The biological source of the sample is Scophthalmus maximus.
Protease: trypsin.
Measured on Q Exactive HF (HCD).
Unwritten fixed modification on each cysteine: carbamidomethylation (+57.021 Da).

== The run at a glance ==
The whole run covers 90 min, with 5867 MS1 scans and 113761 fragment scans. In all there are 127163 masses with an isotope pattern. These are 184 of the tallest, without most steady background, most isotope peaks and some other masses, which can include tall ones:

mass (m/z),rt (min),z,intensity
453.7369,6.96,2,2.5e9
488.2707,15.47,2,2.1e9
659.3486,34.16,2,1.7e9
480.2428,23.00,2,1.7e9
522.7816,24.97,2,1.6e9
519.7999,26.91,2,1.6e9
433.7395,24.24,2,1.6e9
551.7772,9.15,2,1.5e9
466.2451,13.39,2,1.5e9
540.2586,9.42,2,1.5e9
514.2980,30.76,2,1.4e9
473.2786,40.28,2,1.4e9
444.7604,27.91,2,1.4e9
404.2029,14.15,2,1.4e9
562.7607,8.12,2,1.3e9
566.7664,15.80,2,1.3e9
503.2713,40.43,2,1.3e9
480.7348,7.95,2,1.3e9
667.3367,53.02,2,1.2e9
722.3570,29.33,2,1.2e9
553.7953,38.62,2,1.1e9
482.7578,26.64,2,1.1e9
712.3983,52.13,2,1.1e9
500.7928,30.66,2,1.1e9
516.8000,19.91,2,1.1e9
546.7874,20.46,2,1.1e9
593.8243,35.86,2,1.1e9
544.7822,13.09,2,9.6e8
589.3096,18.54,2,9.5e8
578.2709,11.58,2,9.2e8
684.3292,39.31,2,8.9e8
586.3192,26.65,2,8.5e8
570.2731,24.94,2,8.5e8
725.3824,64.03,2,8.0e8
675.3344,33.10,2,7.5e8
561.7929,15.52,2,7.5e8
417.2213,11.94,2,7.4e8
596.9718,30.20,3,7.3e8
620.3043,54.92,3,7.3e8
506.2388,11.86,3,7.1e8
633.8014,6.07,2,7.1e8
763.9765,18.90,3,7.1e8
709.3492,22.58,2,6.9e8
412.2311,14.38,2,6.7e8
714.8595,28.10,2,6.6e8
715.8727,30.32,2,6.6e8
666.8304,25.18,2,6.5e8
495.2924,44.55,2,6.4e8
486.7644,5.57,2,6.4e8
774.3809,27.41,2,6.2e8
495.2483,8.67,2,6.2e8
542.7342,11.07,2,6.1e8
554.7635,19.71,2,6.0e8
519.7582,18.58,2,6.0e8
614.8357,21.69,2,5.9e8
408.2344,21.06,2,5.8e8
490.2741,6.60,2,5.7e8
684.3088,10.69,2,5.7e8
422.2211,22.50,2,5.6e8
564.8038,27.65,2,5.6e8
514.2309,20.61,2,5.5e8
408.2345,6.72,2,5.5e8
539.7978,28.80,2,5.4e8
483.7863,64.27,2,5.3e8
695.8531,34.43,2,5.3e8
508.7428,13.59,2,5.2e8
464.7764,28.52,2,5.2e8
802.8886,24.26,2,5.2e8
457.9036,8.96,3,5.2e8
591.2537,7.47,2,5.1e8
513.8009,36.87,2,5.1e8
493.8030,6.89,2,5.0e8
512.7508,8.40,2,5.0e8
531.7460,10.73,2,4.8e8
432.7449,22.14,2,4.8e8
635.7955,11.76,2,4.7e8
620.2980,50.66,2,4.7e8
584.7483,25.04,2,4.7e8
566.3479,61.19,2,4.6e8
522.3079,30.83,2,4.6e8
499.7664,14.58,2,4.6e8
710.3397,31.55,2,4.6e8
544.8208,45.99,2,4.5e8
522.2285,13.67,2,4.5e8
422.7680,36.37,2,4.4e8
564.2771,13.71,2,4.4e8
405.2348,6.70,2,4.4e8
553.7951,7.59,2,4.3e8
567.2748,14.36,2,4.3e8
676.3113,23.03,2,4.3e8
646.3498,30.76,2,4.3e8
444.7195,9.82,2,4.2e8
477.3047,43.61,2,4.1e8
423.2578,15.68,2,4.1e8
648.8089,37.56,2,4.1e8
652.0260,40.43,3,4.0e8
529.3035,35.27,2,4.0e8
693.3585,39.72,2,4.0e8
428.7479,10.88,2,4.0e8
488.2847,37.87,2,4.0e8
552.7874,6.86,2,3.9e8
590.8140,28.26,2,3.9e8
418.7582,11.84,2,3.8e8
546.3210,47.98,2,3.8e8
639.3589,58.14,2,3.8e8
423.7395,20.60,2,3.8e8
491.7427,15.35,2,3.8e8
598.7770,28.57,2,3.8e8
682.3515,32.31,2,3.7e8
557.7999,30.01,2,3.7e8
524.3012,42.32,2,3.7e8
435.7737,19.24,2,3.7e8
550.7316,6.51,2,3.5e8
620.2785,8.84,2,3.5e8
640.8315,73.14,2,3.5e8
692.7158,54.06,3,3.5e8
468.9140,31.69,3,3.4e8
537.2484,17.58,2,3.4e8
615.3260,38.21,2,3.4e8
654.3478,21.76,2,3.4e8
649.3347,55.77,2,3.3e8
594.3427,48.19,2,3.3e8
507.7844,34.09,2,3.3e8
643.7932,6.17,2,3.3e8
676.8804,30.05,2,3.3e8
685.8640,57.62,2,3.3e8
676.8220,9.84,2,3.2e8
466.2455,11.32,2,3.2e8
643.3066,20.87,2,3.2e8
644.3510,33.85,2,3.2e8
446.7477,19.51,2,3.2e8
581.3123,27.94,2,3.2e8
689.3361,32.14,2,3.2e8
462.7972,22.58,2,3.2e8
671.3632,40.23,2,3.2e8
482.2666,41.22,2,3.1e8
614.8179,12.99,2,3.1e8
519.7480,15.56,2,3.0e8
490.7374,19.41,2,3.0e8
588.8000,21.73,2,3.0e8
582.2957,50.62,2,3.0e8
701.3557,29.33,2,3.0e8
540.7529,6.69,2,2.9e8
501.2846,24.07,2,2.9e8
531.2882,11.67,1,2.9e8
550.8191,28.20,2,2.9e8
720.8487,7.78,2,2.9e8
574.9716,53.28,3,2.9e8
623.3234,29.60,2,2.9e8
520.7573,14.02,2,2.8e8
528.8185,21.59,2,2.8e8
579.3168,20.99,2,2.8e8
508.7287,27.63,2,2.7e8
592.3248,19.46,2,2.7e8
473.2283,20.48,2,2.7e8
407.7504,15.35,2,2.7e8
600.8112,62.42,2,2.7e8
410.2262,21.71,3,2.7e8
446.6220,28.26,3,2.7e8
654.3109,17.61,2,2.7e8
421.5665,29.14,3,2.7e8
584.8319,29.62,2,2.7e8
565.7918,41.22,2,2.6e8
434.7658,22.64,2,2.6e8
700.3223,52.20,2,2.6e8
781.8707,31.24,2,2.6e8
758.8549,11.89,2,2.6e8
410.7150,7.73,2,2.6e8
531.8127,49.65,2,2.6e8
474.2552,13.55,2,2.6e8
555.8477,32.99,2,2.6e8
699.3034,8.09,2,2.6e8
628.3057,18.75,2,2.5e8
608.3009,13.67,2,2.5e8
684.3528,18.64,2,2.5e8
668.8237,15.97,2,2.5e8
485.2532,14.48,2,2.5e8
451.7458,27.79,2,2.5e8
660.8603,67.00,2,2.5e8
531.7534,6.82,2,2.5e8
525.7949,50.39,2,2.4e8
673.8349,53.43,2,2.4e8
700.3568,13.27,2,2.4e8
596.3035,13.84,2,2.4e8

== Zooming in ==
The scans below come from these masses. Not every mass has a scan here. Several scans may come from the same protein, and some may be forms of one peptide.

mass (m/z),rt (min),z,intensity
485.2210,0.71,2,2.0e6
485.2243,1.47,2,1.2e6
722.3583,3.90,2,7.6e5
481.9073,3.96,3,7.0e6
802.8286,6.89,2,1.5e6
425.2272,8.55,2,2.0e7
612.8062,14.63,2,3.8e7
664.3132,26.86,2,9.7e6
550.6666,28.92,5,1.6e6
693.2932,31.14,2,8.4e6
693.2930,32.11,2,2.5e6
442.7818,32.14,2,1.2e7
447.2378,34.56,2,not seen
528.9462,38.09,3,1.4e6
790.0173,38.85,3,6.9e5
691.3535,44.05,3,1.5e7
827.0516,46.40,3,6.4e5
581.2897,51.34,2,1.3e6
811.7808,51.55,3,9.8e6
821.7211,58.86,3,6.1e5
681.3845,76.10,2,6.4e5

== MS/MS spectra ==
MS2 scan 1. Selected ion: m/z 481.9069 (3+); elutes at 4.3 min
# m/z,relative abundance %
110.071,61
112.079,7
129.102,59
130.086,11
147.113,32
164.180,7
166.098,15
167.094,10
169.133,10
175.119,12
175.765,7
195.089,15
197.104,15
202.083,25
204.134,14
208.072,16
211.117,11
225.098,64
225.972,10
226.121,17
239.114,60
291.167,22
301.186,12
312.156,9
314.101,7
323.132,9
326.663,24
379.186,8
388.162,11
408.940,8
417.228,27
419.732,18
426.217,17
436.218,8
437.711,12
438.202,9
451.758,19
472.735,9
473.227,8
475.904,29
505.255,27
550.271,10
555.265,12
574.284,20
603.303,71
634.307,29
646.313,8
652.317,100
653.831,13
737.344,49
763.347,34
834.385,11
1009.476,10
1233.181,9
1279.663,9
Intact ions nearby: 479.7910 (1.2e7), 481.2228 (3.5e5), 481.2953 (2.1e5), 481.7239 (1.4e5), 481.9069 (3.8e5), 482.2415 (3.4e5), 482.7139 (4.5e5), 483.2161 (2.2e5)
Candidates, best first:
1) HTPVDNKPEGGHR	firm
Annotation:
652.317: y6
603.303: y11++
110.071: imm. H
239.114: b2
475.904: p-H2O+++
634.307: y6-H2O
417.228: b4-H2O
326.663: y6++
426.217: y4
195.089: int. GH
653.831: y12++
555.265: y5
175.119: y1
211.117: a2
1009.476: y9
167.094: int. GH-CO
312.156: int. PVD

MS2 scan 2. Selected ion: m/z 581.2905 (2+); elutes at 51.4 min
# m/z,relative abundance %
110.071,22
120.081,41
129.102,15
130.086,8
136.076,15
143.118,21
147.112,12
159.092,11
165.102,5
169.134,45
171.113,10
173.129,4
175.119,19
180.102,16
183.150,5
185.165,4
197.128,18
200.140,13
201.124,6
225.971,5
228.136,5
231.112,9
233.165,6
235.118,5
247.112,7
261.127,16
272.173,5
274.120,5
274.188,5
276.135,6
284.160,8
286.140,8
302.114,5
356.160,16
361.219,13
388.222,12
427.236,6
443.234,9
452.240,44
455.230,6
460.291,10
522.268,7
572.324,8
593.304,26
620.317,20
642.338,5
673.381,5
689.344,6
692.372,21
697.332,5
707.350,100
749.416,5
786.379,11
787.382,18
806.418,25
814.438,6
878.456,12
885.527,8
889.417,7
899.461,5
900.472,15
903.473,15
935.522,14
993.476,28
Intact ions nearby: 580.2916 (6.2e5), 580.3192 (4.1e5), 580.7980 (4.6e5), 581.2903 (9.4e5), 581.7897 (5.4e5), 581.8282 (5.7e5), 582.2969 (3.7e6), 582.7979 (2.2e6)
Candidates, best first:
1) (pyro)-QFPVSCVSVR	firm
Annotation:
707.350: y6
452.240: y8++
120.081: imm. F
806.418: y7
620.317: y5
175.119: y1
356.160: b3
903.473: y8
361.219: y3
460.291: y4
443.234: y8-H2O++
231.112: a2
284.160: int. PVS
455.230: b4
689.344: y6-H2O
427.236: a4
274.188: y2

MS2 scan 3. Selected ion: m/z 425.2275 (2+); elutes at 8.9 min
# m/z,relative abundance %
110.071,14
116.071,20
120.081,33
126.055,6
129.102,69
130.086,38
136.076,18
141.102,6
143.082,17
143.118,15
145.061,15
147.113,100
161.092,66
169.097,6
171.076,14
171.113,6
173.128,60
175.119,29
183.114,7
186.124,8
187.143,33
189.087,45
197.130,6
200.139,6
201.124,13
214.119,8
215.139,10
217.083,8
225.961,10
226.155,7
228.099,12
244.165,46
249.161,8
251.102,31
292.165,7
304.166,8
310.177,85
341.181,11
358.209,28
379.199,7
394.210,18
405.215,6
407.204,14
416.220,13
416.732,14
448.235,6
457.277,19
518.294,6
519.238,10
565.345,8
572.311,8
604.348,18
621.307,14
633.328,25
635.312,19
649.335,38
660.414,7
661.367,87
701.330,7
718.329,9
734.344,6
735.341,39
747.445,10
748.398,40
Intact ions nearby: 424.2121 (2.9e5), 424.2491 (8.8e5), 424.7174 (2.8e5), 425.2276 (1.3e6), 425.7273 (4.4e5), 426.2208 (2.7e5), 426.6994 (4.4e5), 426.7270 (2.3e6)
Candidates, best first:
1) TSGFVNPK	firm
Annotation:
147.113: y1
661.367: y6
129.102: y1-H2O
161.092: a2
244.165: y2
189.087: b2
748.398: y7
130.086: y1-NH3
120.081: imm. F
358.209: y3
457.277: y4
604.348: y5
145.061: int. SG
171.076: b2-H2O
416.220: p-H2O++
228.099: b3-H2O
341.181: y3-NH3
304.166: int. GFV
186.124: int. VN-CO
214.119: int. VN
226.155: y2-H2O

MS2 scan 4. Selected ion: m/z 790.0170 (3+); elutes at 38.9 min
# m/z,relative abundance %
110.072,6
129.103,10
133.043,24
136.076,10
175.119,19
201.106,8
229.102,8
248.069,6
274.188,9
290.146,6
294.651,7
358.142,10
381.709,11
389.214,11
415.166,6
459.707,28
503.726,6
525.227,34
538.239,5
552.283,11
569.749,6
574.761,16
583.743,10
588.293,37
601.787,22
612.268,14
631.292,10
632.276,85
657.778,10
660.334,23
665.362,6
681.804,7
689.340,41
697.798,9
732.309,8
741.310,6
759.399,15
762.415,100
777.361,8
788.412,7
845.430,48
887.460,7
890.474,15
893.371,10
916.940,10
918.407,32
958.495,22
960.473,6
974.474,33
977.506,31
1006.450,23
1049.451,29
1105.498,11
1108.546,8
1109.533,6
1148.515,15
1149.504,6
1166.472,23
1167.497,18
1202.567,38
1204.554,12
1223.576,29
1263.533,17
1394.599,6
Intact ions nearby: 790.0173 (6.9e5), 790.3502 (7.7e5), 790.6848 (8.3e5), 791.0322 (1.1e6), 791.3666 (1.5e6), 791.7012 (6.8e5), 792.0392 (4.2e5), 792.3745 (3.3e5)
Candidates, best first:
1) CSCKPPYLCPMEGVTPVCGR	firm
Annotation:
632.276: b10++
845.430: y8
689.340: y6
1202.567: y11
588.293: y5
974.474: y9
133.043: a1
1166.472: b9
1006.450: b8
601.787: y11++
175.119: y1
1263.533: b10
136.076: imm. Y
358.142: int. PME
583.743: b9++
631.292: int. PPYLC
893.371: b7
229.102: int. PM
201.106: int. PM-CO
788.412: y7
294.651: y5++
681.804: y12++
415.166: int. PMEG
248.069: b2
503.726: b8++

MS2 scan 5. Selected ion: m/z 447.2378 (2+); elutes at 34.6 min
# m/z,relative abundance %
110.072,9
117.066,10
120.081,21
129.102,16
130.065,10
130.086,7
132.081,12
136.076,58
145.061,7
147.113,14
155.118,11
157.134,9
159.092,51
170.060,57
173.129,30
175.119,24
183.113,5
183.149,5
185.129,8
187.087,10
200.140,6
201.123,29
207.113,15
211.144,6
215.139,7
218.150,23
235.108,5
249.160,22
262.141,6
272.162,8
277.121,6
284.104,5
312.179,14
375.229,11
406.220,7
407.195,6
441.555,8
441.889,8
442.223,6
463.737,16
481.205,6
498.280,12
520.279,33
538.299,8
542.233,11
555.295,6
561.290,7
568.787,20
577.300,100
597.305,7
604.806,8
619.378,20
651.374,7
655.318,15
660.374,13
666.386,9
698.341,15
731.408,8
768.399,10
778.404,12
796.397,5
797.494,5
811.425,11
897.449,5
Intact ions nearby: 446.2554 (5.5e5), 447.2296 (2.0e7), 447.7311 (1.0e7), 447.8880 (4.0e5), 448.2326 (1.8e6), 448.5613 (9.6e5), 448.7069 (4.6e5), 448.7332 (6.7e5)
Candidates, best first: no peptide assigned

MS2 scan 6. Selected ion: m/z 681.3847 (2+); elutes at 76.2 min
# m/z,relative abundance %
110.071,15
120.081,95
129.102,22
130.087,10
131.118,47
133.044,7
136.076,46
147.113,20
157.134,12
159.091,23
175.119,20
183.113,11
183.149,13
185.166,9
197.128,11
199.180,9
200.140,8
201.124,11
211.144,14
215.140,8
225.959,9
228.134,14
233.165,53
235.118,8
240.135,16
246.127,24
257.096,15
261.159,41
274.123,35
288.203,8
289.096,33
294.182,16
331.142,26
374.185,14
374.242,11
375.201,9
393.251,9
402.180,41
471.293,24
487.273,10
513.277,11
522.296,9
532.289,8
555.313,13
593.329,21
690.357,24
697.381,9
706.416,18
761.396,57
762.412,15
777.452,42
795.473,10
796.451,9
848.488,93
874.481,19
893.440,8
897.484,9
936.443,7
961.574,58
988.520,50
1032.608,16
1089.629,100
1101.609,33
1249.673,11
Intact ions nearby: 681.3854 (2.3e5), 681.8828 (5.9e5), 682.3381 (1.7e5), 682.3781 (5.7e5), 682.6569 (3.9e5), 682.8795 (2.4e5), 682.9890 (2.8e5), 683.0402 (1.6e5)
Candidates, best first:
1) LFLNLACELIR	firm
Annotation:
120.081: imm. F
761.396: y6
233.165: a2
988.520: y8
261.159: b2
1101.609: y9
690.357: y5
175.119: y1
874.481: y7
374.242: b3
375.201: int. FLN
288.203: y2
133.044: imm. C(cam)

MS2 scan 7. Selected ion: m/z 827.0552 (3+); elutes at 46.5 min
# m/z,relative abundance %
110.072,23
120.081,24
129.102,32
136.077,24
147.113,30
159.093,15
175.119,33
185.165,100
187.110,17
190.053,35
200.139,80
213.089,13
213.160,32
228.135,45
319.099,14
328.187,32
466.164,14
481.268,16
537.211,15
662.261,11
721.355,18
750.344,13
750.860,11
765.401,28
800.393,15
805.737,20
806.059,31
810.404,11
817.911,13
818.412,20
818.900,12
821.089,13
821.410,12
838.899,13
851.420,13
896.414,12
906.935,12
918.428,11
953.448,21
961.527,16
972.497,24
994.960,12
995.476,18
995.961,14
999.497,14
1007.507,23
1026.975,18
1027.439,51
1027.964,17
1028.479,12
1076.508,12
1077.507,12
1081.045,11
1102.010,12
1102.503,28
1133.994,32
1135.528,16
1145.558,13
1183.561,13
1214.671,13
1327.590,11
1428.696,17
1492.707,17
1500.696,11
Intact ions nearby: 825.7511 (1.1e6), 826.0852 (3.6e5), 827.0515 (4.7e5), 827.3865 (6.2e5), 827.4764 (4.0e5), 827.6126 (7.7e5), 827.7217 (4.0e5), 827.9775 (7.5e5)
Candidates, best first:
1) (ac)-M(ox)EFAIQHTWDSNPVNHEPIR	good
Annotation:
190.053: b1
175.119: y1
765.401: y6
120.081: imm. F
1007.507: y17++
110.072: imm. H
961.527: y8
481.268: y8++
537.211: b4
159.093: imm. W
319.099: b2
466.164: b3
851.420: y14++
1145.558: y19++
906.935: y15-NH3++
1081.045: y18++

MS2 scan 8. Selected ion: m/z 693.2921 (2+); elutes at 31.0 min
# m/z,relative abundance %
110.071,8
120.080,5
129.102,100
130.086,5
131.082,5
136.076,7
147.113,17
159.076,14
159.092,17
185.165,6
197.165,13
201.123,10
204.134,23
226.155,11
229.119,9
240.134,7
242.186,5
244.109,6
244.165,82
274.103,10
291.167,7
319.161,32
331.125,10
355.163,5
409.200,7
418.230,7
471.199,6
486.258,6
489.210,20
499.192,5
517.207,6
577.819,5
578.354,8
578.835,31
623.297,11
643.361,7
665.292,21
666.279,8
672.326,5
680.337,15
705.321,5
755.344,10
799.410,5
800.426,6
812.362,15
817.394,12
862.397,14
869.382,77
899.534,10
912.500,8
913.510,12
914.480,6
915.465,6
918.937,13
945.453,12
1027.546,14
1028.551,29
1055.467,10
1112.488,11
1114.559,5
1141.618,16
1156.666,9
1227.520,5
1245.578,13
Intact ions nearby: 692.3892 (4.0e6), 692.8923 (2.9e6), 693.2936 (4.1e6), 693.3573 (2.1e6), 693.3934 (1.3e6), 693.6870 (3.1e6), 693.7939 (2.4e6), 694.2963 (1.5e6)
Candidates, best first:
1) TGDGWGFSCVN(deam)GK	firm
Annotation:
129.102: y1-H2O
869.382: y8
319.161: y3
204.134: y2
665.292: y6
489.210: a5
159.092: imm. W
147.113: y1
812.362: y7
159.076: b2
1112.488: y10
274.103: b3
1055.467: y9
331.125: b4
418.230: y4
517.207: b5
1227.520: y11
499.192: b5-H2O
131.082: a2
120.080: imm. F
130.086: y1-NH3

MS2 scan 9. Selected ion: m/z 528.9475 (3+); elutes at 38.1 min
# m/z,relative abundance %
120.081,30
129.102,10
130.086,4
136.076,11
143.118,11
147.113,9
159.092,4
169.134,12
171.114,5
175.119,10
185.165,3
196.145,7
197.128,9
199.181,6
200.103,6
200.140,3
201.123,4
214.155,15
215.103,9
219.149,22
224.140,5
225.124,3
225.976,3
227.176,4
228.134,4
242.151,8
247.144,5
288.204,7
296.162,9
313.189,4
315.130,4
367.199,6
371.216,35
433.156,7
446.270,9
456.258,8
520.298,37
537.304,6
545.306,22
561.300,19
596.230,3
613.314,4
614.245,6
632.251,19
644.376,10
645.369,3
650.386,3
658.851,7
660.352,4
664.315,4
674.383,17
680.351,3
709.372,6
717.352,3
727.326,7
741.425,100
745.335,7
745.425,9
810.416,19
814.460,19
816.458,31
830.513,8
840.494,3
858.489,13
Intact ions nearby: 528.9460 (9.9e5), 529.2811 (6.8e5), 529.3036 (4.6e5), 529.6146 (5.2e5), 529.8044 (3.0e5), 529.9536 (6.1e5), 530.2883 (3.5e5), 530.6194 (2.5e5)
Candidates, best first:
1) AQDTTDIVPVQEIR	firm
Annotation:
741.425: y6
371.216: y6++
545.306: y4
632.251: b6
644.376: y5
175.119: y1
745.335: b7
288.204: y2
727.326: b7-H2O
433.156: int. DTTD
614.245: b6-H2O
200.103: b2
315.130: b3
840.494: y7
Probable co-eluting peptide: QLAALDAISR [z=2] - b2 242.151, b3 313.189, y4 446.270, y5 561.300, y6 674.383, y7 745.425, y8 816.458

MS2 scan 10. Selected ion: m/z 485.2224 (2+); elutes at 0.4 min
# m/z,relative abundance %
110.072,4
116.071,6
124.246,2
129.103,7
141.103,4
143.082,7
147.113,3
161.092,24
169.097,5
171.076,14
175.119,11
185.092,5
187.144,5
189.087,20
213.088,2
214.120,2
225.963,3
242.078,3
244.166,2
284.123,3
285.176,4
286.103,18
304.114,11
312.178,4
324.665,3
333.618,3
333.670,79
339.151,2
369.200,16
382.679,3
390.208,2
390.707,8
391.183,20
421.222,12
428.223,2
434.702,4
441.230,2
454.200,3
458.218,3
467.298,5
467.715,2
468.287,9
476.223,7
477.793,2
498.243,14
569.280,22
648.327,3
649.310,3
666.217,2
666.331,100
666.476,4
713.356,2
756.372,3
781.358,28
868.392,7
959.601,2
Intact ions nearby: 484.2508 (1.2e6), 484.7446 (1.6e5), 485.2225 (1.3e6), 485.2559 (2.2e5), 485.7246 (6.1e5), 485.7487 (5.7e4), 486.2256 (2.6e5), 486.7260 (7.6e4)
Candidates, best first:
1) TSDPAEGHR	firm
Annotation:
666.331: y6
333.670: y6++
781.358: y7
161.092: a2
569.280: y5
189.087: b2
391.183: y7++
286.103: b3-H2O
369.200: y3
498.243: y4
171.076: b2-H2O
304.114: b3
175.119: y1
476.223: p-H2O++
868.392: y8
169.097: int. PA
185.092: int. DP-CO
110.072: imm. H
141.103: int. PA-CO
434.702: y8++
312.178: y2
649.310: y6-NH3
284.123: int. DPA
324.665: y6-H2O++
648.327: y6-H2O
213.088: int. DP

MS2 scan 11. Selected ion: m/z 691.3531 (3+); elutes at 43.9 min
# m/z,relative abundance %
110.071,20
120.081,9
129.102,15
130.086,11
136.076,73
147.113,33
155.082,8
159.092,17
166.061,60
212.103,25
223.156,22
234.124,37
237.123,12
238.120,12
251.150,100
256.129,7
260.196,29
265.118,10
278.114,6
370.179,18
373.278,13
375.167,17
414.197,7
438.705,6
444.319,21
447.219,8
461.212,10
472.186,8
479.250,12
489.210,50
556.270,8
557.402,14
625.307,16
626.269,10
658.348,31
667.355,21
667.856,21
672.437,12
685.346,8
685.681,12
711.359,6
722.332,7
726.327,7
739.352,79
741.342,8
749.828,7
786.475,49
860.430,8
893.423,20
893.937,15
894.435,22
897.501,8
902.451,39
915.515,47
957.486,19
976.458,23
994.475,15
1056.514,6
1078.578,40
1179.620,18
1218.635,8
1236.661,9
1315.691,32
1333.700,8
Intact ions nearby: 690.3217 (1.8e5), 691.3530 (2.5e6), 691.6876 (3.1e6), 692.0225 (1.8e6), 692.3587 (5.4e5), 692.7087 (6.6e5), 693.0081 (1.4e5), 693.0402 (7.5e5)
Candidates, best first:
1) IHPNYNPGTYENDIALLK	firm
Annotation:
251.150: b2
739.352: b6
136.076: imm. Y
489.210: int. PNYN
786.475: y7
915.515: y8
1078.578: y9
902.451: y16-H2O++
147.113: y1
1315.691: y12-H2O
658.348: y12-H2O++
260.196: y2
212.103: int. PN
976.458: b9-H2O
223.156: a2
667.856: y12++ 13C
444.319: y4
667.355: y12++
893.423: b8
110.071: imm. H
370.179: b6++
1179.620: y10
375.167: int. PNY
625.307: b5
129.102: y1-H2O
994.475: b9
557.402: y5
373.278: y3
237.123: int. TY-CO
238.120: int. PGT-H2O
672.437: y6
685.681: p-NH3+++
130.086: y1-NH3
265.118: int. TY
1236.661: y11
1218.635: y11-H2O
447.219: b8++
897.501: y8-H2O
155.082: int. PG
685.346: p-H2O+++
1333.700: y12
722.332: b6-NH3
256.129: int. PGT
414.197: int. NDIA
278.114: int. NY
711.359: a6
438.705: b8-NH3++

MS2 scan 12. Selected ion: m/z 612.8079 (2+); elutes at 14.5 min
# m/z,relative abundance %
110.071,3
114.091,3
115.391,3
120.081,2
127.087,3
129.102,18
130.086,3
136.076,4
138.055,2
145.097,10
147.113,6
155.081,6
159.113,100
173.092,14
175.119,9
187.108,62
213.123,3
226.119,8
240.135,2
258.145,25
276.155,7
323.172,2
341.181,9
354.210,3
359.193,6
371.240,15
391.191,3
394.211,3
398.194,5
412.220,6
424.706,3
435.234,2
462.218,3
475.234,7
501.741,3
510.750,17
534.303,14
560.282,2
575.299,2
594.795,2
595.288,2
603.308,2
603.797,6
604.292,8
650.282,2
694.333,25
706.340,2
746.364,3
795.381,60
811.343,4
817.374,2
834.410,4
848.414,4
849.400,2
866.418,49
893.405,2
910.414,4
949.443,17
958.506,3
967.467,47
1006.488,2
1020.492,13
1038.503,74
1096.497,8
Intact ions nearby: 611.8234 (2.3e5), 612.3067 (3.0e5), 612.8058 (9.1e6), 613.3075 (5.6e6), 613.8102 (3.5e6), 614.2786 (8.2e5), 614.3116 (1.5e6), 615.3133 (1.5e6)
Candidates, best first:
1) SVATATCYPVR	firm
Annotation:
159.113: a2
1038.503: y9
187.108: b2
795.381: y6
866.418: y7
967.467: y8
694.333: y5
258.145: b3
510.750: y9-H2O++
371.240: y3
173.092: int. AT
534.303: y4
1020.492: y9-H2O
145.097: int. AT-CO
175.119: y1
341.181: b4-H2O
604.292: p-NH3++
475.234: y8-H2O++
603.797: p-H2O++
412.220: b5-H2O
359.193: b4
155.081: int. AT-H2O
398.194: y6++
848.414: y7-H2O
136.076: imm. Y
354.210: y3-NH3
424.706: y7-H2O++
240.135: b3-H2O
849.400: y7-NH3
560.282: y10-H2O++

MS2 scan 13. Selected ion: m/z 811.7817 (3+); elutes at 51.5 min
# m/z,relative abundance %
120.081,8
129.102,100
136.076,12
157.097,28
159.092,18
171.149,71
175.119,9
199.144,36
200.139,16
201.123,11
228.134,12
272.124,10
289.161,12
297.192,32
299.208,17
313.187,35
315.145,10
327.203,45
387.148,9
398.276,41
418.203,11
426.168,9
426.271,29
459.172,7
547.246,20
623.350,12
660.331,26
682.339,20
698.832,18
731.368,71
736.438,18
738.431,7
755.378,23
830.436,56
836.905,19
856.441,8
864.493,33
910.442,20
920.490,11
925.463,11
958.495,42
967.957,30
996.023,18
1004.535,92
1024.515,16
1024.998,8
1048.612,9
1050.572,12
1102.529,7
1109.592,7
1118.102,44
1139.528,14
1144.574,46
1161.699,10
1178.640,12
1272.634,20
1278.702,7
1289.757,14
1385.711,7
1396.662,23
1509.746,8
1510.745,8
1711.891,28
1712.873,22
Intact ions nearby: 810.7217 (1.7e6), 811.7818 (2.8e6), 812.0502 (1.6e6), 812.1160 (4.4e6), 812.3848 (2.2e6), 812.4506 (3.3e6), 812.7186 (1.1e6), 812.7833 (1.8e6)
Candidates, best first:
1) VVGGIPAKPTQIQWQVALEENR	firm
Annotation:
1004.535: y17++
171.149: a2
731.368: y6
830.436: y7
1144.574: y9
327.203: int. KPT
1118.102: y20++
958.495: y8
398.276: a5
199.144: b2
313.187: b4
297.192: int. PAK
426.271: b5
1711.891: y14
660.331: y5
1272.634: y10
547.246: y4
159.092: imm. W
996.023: y17-NH3++
200.139: int. AK
1289.757: b13
289.161: y2
623.350: int. PAKPTQ
228.134: int. QV
418.203: y3
920.490: y15++
315.145: int. QW
1161.699: b12
175.119: y1
1048.612: b11
856.441: y14++
1109.592: y20-NH3++
1385.711: y11
Probable co-eluting peptide: GVDDLDFYIGDEAVDKPSYSTK [z=3] - b2 157.097, b3 272.124, b4 387.148, y6 682.339, y8 925.463, y13 1396.662, y14 1509.746

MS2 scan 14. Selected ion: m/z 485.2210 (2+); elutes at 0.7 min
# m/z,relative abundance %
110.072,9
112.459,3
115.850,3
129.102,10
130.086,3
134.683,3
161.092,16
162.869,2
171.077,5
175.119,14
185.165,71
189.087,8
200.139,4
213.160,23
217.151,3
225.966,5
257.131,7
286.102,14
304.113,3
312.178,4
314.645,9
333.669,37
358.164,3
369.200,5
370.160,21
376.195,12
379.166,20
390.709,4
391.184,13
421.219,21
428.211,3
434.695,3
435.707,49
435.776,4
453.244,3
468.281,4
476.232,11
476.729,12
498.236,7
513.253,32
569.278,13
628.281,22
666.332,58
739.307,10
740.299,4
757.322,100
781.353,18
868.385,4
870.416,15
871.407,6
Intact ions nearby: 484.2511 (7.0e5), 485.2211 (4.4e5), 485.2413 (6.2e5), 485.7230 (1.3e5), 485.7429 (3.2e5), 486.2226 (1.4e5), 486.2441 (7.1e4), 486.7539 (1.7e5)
Same precursor as scan 10 and at about the same time. Recurring here: that scan's y4, y5, y6, y6++, y7, y7++, y8 and y8++.
Candidates, best first:
1) TSDPAEGHR	firm
Annotation:
666.332: y6
333.669: y6++
781.353: y7
161.092: a2
286.102: b3-H2O
175.119: y1
569.278: y5
391.184: y7++
110.072: imm. H
189.087: b2
498.236: y4
171.077: b2-H2O
369.200: y3
312.178: y2
868.385: y8
434.695: y8++
304.113: b3

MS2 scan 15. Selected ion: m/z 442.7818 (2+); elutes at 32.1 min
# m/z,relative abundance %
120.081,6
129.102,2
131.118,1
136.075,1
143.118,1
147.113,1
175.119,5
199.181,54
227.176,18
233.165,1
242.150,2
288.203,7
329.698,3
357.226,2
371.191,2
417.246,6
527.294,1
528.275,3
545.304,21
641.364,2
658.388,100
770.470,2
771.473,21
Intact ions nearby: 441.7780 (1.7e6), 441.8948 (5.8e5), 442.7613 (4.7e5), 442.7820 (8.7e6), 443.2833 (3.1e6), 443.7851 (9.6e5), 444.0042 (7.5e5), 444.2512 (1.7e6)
Candidates, best first:
1) ILLQELR	speculative
2) IIIQEIR	speculative
3) LLIQELR	speculative
4) IILQELR	speculative
I/L variants: identical fragment masses.
Annotation (first sequence):
658.388: y5
199.181: a2
771.473: y6
545.304: y4
227.176: b2
288.203: y2
417.246: y3
175.119: y1
329.698: y5++
528.275: y4-NH3
242.150: int. LQ
641.364: y5-NH3
371.191: int. LQE
527.294: y4-H2O

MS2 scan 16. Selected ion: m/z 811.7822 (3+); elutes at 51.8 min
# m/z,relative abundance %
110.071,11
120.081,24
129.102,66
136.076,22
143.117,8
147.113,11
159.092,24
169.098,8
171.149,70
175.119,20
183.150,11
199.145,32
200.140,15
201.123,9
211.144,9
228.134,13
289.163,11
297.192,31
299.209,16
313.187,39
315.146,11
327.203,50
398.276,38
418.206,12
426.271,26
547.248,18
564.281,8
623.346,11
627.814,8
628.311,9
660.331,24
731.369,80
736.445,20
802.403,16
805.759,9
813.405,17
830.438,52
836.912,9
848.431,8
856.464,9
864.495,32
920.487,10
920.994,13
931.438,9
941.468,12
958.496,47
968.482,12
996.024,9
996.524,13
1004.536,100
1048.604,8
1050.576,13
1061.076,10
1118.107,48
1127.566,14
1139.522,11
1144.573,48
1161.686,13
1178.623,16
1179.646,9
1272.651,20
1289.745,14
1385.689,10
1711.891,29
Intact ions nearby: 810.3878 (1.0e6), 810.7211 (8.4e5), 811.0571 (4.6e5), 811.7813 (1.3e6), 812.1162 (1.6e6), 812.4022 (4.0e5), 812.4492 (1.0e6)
Same precursor as scan 13 and at about the same time. The peaks in common include that scan's y7, y8, y9, y10, y14, y15++, y17++ and y20++.
Candidates, best first:
1) VVGGIPAKPTQIQWQVALEENR	firm
Annotation:
1004.536: y17++
731.369: y6
171.149: a2
830.438: y7
327.203: int. KPT
1144.573: y9
1118.107: y20++
958.496: y8
313.187: b4
398.276: a5
199.145: b2
297.192: int. PAK
1711.891: y14
426.271: b5
660.331: y5
159.092: imm. W
1272.651: y10
175.119: y1
547.248: y4
813.405: y7-NH3
200.140: int. AK
1289.745: b13
1127.566: y9-NH3
1161.686: b12
920.994: y15++ 13C
996.524: y17-NH3++ 13C
228.134: int. QV
941.468: y8-NH3
418.206: y3
315.146: int. QW
183.150: int. IP-CO
289.163: y2
920.487: y15++
1061.076: y18++
628.311: y10-NH3++
996.024: y17-NH3++
211.144: int. IP
564.281: y9-NH3++
1048.604: b11
627.814: y10-H2O++
169.098: int. PA

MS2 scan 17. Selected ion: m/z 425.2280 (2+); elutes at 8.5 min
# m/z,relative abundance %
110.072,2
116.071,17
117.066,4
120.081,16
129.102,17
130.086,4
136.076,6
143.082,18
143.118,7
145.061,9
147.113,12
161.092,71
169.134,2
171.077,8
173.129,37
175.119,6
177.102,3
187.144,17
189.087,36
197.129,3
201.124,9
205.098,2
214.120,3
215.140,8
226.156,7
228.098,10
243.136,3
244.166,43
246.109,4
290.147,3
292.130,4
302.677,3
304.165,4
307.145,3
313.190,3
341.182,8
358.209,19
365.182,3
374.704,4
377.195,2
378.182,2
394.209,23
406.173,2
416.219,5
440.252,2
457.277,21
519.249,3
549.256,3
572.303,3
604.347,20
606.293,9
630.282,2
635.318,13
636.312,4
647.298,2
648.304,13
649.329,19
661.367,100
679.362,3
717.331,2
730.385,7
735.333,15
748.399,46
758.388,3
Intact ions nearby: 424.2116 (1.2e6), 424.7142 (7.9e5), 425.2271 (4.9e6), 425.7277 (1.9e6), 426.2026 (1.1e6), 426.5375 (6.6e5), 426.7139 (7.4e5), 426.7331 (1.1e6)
The same precursor as scan 3 and at about the same time. Shared peaks include scan 3's b2, y1, y2, y3, y4, y5, y6 and y7.
Candidates, best first:
1) TSGFVNPK	firm
Annotation:
661.367: y6
161.092: a2
748.399: y7
244.166: y2
189.087: b2
457.277: y4
604.347: y5
358.209: y3
129.102: y1-H2O
120.081: imm. F
147.113: y1
228.098: b3-H2O
606.293: b6
145.061: int. SG
341.182: y3-NH3
171.077: b2-H2O
730.385: y7-H2O
226.156: y2-H2O
416.219: p-H2O++
130.086: y1-NH3
246.109: b3
292.130: int. SGF
304.165: int. GFV
117.066: int. SG-CO
374.704: y7++
214.120: int. VN
177.102: int. GF-CO
302.677: y5++
205.098: int. GF
440.252: y4-NH3

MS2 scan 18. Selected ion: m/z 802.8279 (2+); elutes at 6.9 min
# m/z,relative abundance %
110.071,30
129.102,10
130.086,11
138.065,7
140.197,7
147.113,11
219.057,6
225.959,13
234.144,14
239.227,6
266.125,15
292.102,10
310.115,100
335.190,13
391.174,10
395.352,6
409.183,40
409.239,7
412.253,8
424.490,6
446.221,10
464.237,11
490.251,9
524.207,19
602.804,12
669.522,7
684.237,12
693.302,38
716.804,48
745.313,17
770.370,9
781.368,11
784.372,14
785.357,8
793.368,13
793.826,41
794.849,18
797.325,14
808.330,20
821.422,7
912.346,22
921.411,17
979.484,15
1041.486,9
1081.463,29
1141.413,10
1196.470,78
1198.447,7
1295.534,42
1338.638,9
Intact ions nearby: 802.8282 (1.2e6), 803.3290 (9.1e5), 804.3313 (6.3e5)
Candidates, best first:
1) DGHVDCLDGGDETSK	firm
Annotation:
310.115: b3
1196.470: y11
716.804: y13++
1295.534: y12
793.826: p-H2O++
409.183: b4
693.302: y7
110.071: imm. H
912.346: b8
808.330: y8
524.207: b5
745.313: y14++
921.411: y9
234.144: y2
797.325: b7
335.190: y3
684.237: b6
464.237: y4
130.086: y1-NH3
147.113: y1
446.221: y4-H2O
129.102: y1-H2O
391.174: b4-H2O
292.102: b3-H2O
1141.413: b11

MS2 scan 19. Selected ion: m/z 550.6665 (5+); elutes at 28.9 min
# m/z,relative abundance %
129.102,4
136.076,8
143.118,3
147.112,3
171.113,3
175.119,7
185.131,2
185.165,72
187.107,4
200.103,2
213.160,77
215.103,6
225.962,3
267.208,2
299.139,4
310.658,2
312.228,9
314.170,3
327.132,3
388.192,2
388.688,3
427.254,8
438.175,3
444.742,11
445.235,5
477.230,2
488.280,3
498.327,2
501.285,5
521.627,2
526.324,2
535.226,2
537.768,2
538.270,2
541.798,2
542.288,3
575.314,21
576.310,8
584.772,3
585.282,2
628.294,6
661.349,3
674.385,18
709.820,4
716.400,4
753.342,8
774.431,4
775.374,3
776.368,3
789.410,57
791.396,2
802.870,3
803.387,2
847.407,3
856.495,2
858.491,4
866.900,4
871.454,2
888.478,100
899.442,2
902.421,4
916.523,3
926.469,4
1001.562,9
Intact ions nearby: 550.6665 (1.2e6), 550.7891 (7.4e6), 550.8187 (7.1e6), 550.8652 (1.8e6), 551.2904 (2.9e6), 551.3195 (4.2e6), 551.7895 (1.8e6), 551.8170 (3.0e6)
Candidates, best first:
1) EHGNPLGAAVAGAVSYSSQTN(deam)GRPHDR	fair
Annotation:
753.342: y13++
136.076: imm. Y
175.119: y1
628.294: y11++
709.820: y12++
866.900: y16++
902.421: y17++
847.407: b9
438.175: b4
776.368: b8
584.772: y10++
802.870: y14++
388.688: b8++
538.270: b12++ 13C
477.230: y8++
535.226: b5
537.768: b12++
791.396: b17++

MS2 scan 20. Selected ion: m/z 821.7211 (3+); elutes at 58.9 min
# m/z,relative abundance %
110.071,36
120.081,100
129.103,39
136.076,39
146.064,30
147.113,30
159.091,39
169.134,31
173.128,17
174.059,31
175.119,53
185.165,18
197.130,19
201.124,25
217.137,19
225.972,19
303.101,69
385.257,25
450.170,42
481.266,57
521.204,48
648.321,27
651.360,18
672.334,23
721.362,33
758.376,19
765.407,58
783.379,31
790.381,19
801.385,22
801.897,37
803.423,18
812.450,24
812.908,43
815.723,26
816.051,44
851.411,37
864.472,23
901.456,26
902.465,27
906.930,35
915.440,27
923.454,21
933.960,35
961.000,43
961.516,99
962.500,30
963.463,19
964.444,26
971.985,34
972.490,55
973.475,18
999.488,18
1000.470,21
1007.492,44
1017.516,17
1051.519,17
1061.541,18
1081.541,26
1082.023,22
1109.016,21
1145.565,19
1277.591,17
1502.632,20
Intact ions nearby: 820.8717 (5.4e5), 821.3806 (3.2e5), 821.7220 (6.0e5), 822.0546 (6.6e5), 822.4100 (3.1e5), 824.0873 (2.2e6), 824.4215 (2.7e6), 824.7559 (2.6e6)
Against scan 7, the neutral mass is about 16.00 Da lighter. Shared peaks include that scan's y1, y6, y8, y8++, y14++, y17++ and y19++. Shifted by that mass: that scan's b2 to 303.101, b3 to 450.170, b4 to 521.204.
Candidates, best first:
1) (ac)-MEFAIQHTWDSNPVNHEPIR	firm
Annotation:
120.081: imm. F
961.516: y8
303.101: b2
765.407: y6
481.266: y8++
972.490: y16++ 13C
175.119: y1
521.204: b4
1007.492: y17++
816.051: p-NH3+++
450.170: b3
159.091: imm. W
851.411: y14++
110.071: imm. H
906.930: y15-NH3++
971.985: y16++
174.059: b1
169.134: int. PV-CO
146.064: a1
915.440: y15++
815.723: p-H2O+++
385.257: y3
864.472: y7
1000.470: b8
1502.632: b12
197.130: int. PV
1145.565: y19++
963.463: y16-NH3++
651.360: y5

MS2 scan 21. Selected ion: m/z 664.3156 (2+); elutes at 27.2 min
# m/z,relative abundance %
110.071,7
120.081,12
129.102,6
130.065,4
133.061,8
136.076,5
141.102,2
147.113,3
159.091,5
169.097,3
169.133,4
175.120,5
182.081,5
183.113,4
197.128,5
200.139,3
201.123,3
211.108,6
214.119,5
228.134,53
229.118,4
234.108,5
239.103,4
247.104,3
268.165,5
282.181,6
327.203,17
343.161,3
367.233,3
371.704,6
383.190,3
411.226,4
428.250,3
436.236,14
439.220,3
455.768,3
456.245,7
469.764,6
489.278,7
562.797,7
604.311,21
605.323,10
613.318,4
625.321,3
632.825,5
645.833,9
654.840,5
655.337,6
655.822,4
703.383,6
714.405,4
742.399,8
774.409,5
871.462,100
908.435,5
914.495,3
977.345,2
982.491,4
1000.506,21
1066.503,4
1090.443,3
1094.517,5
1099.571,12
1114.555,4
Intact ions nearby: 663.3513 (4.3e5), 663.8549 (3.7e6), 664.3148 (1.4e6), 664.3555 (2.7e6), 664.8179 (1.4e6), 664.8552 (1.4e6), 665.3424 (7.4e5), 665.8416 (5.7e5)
Candidates, best first:
1) LPQPPEGQSFNN	speculative
Annotation:
120.081: imm. F
133.061: y1
247.104: y2
Probable co-eluting peptide: LNVEPAVDASGVR [z=2] - y1 175.120, b2 228.134, b3 327.203, b4 456.245, y5 489.278, y8 774.409, y9 871.462, y10 1000.506, y11 1099.571

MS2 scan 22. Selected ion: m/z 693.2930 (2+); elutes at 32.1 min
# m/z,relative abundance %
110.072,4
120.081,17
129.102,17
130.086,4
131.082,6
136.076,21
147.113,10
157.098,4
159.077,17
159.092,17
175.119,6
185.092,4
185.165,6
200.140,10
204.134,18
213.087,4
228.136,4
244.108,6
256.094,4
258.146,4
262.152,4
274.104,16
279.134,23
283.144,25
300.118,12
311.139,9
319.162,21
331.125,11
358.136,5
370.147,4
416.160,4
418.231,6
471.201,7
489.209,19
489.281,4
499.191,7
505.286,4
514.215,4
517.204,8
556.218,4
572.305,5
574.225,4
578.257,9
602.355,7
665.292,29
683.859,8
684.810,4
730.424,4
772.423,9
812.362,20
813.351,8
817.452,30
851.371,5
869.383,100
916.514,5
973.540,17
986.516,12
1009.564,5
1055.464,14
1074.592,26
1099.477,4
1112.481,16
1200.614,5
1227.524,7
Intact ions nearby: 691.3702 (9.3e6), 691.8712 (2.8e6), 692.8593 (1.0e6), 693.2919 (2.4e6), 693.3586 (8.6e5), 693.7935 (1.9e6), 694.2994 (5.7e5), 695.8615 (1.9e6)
The same precursor as scan 8. Recurring here: that scan's y2, y3, y4, y6, y7, y8, y9 and y10.
Candidates, best first:
1) TGDGWGFSCVN(deam)GK	firm
Annotation:
869.383: y8
665.292: y6
319.162: y3
812.362: y7
489.209: a5
204.134: y2
120.081: imm. F
159.092: imm. W
159.077: b2
129.102: y1-H2O
1112.481: y10
274.104: b3
1055.464: y9
331.125: b4
147.113: y1
578.257: y5
517.204: b5
499.191: b5-H2O
418.231: y4
131.082: a2
244.108: int. GW
851.371: y8-H2O
256.094: b3-H2O
130.086: y1-NH3
416.160: int. GDGW
556.218: b6-H2O
574.225: b6

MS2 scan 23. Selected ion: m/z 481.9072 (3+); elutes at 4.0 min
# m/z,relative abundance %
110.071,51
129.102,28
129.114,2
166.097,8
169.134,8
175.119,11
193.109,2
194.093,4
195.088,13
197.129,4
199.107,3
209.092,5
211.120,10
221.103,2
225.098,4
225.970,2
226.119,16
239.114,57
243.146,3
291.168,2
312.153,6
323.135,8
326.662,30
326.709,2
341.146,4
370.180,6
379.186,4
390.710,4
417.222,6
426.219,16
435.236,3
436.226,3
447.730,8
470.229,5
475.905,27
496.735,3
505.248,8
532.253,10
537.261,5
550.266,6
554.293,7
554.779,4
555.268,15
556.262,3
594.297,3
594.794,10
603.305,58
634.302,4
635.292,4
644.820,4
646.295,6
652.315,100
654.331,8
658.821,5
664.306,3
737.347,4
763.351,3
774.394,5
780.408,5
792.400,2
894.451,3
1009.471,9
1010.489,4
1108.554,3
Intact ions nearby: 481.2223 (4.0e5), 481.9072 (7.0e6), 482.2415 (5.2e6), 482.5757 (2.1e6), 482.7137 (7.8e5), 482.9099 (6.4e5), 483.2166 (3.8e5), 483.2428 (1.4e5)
Same precursor as scan 1 and at about the same time. Recurring here: scan 1's b2, y1, y4, y5, y6, y6++, y9 and y11++.
Candidates, best first:
1) HTPVDNKPEGGHR	firm
Annotation:
652.315: y6
603.305: y11++
239.114: b2
110.071: imm. H
326.662: y6++
475.905: p-H2O+++
426.219: y4
555.268: y5
195.088: int. GH
175.119: y1
594.794: y11-NH3++
532.253: b5-H2O
211.120: a2
1009.471: y9
447.730: y8++
169.134: int. PV-CO
505.248: y9++
554.293: int. PVDNK
312.153: int. PVD
417.222: b4-H2O
646.295: b6-H2O
550.266: b5
774.394: b7-H2O
537.261: y5-H2O
780.408: y7
341.146: int. PEGG
554.779: y10++
197.129: int. PV
634.302: y6-H2O
390.710: y7++
635.292: b12++
644.820: y12-H2O++
664.306: b6
594.297: y11-H2O++
435.236: b4
243.146: int. NK
496.735: y9-NH3++
894.451: y8
199.107: int. TP
1108.554: y10
436.226: b8-H2O++
221.103: b2-H2O
792.400: b7
129.114: imm. R

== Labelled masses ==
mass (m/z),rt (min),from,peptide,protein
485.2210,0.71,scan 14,TSDPAEGHR,cfi
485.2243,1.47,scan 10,TSDPAEGHR,cfi
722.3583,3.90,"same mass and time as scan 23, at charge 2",HTPVDNKPEGGHR,cfi
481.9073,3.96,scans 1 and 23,HTPVDNKPEGGHR,cfi
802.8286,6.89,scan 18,DGHVDCLDGGDETSK,cfi
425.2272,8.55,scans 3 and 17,TSGFVNPK,cfi
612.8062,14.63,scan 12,SVATATCYPVR,cfi
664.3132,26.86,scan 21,LPQPPEGQSFNN (only a guess),"UBE2V2, if the peptide is right"
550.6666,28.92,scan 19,EHGNPLGAAVAGAVSYSSQTN(deam)GRPHDR (uncertain),"cfi, if the peptide is right"
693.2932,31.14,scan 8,TGDGWGFSCVN(deam)GK,cfi
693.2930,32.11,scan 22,TGDGWGFSCVN(deam)GK,cfi
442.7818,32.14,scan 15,ILLQELR (I or L uncertain),UBE2V2
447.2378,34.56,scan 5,unlabelled,-
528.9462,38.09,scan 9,AQDTTDIVPVQEIR,cfi
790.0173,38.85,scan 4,CSCKPPYLCPMEGVTPVCGR,cfi
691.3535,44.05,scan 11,IHPNYNPGTYENDIALLK,cfi
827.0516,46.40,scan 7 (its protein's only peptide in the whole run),(ac)-M(ox)EFAIQHTWDSNPVNHEPIR,C4orf33 (rests on one peptide)
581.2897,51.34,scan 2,(pyro)-QFPVSCVSVR,cfi
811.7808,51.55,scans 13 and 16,VVGGIPAKPTQIQWQVALEENR,cfi
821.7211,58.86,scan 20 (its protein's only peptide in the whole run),(ac)-MEFAIQHTWDSNPVNHEPIR,C4orf33 (rests on one peptide)
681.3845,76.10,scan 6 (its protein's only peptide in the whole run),LFLNLACELIR,Ras-related protein Rab-30 (A0A6A4SE69) (rests on one peptide)

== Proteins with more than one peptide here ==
- Scans 1, 2, 3, 4, 8, 9, 10, 11, 12, 13, 14, 16, 17, 18, 22 and 23: 11 peptides of trypsin (cfi, A0A8D3D432). These scans cover residues 100-119, 228-237, 260-283, 329-356, 359-367, 371-378, 419-440 and 480-511 of its 661 residues. Scan 19 may belong here too.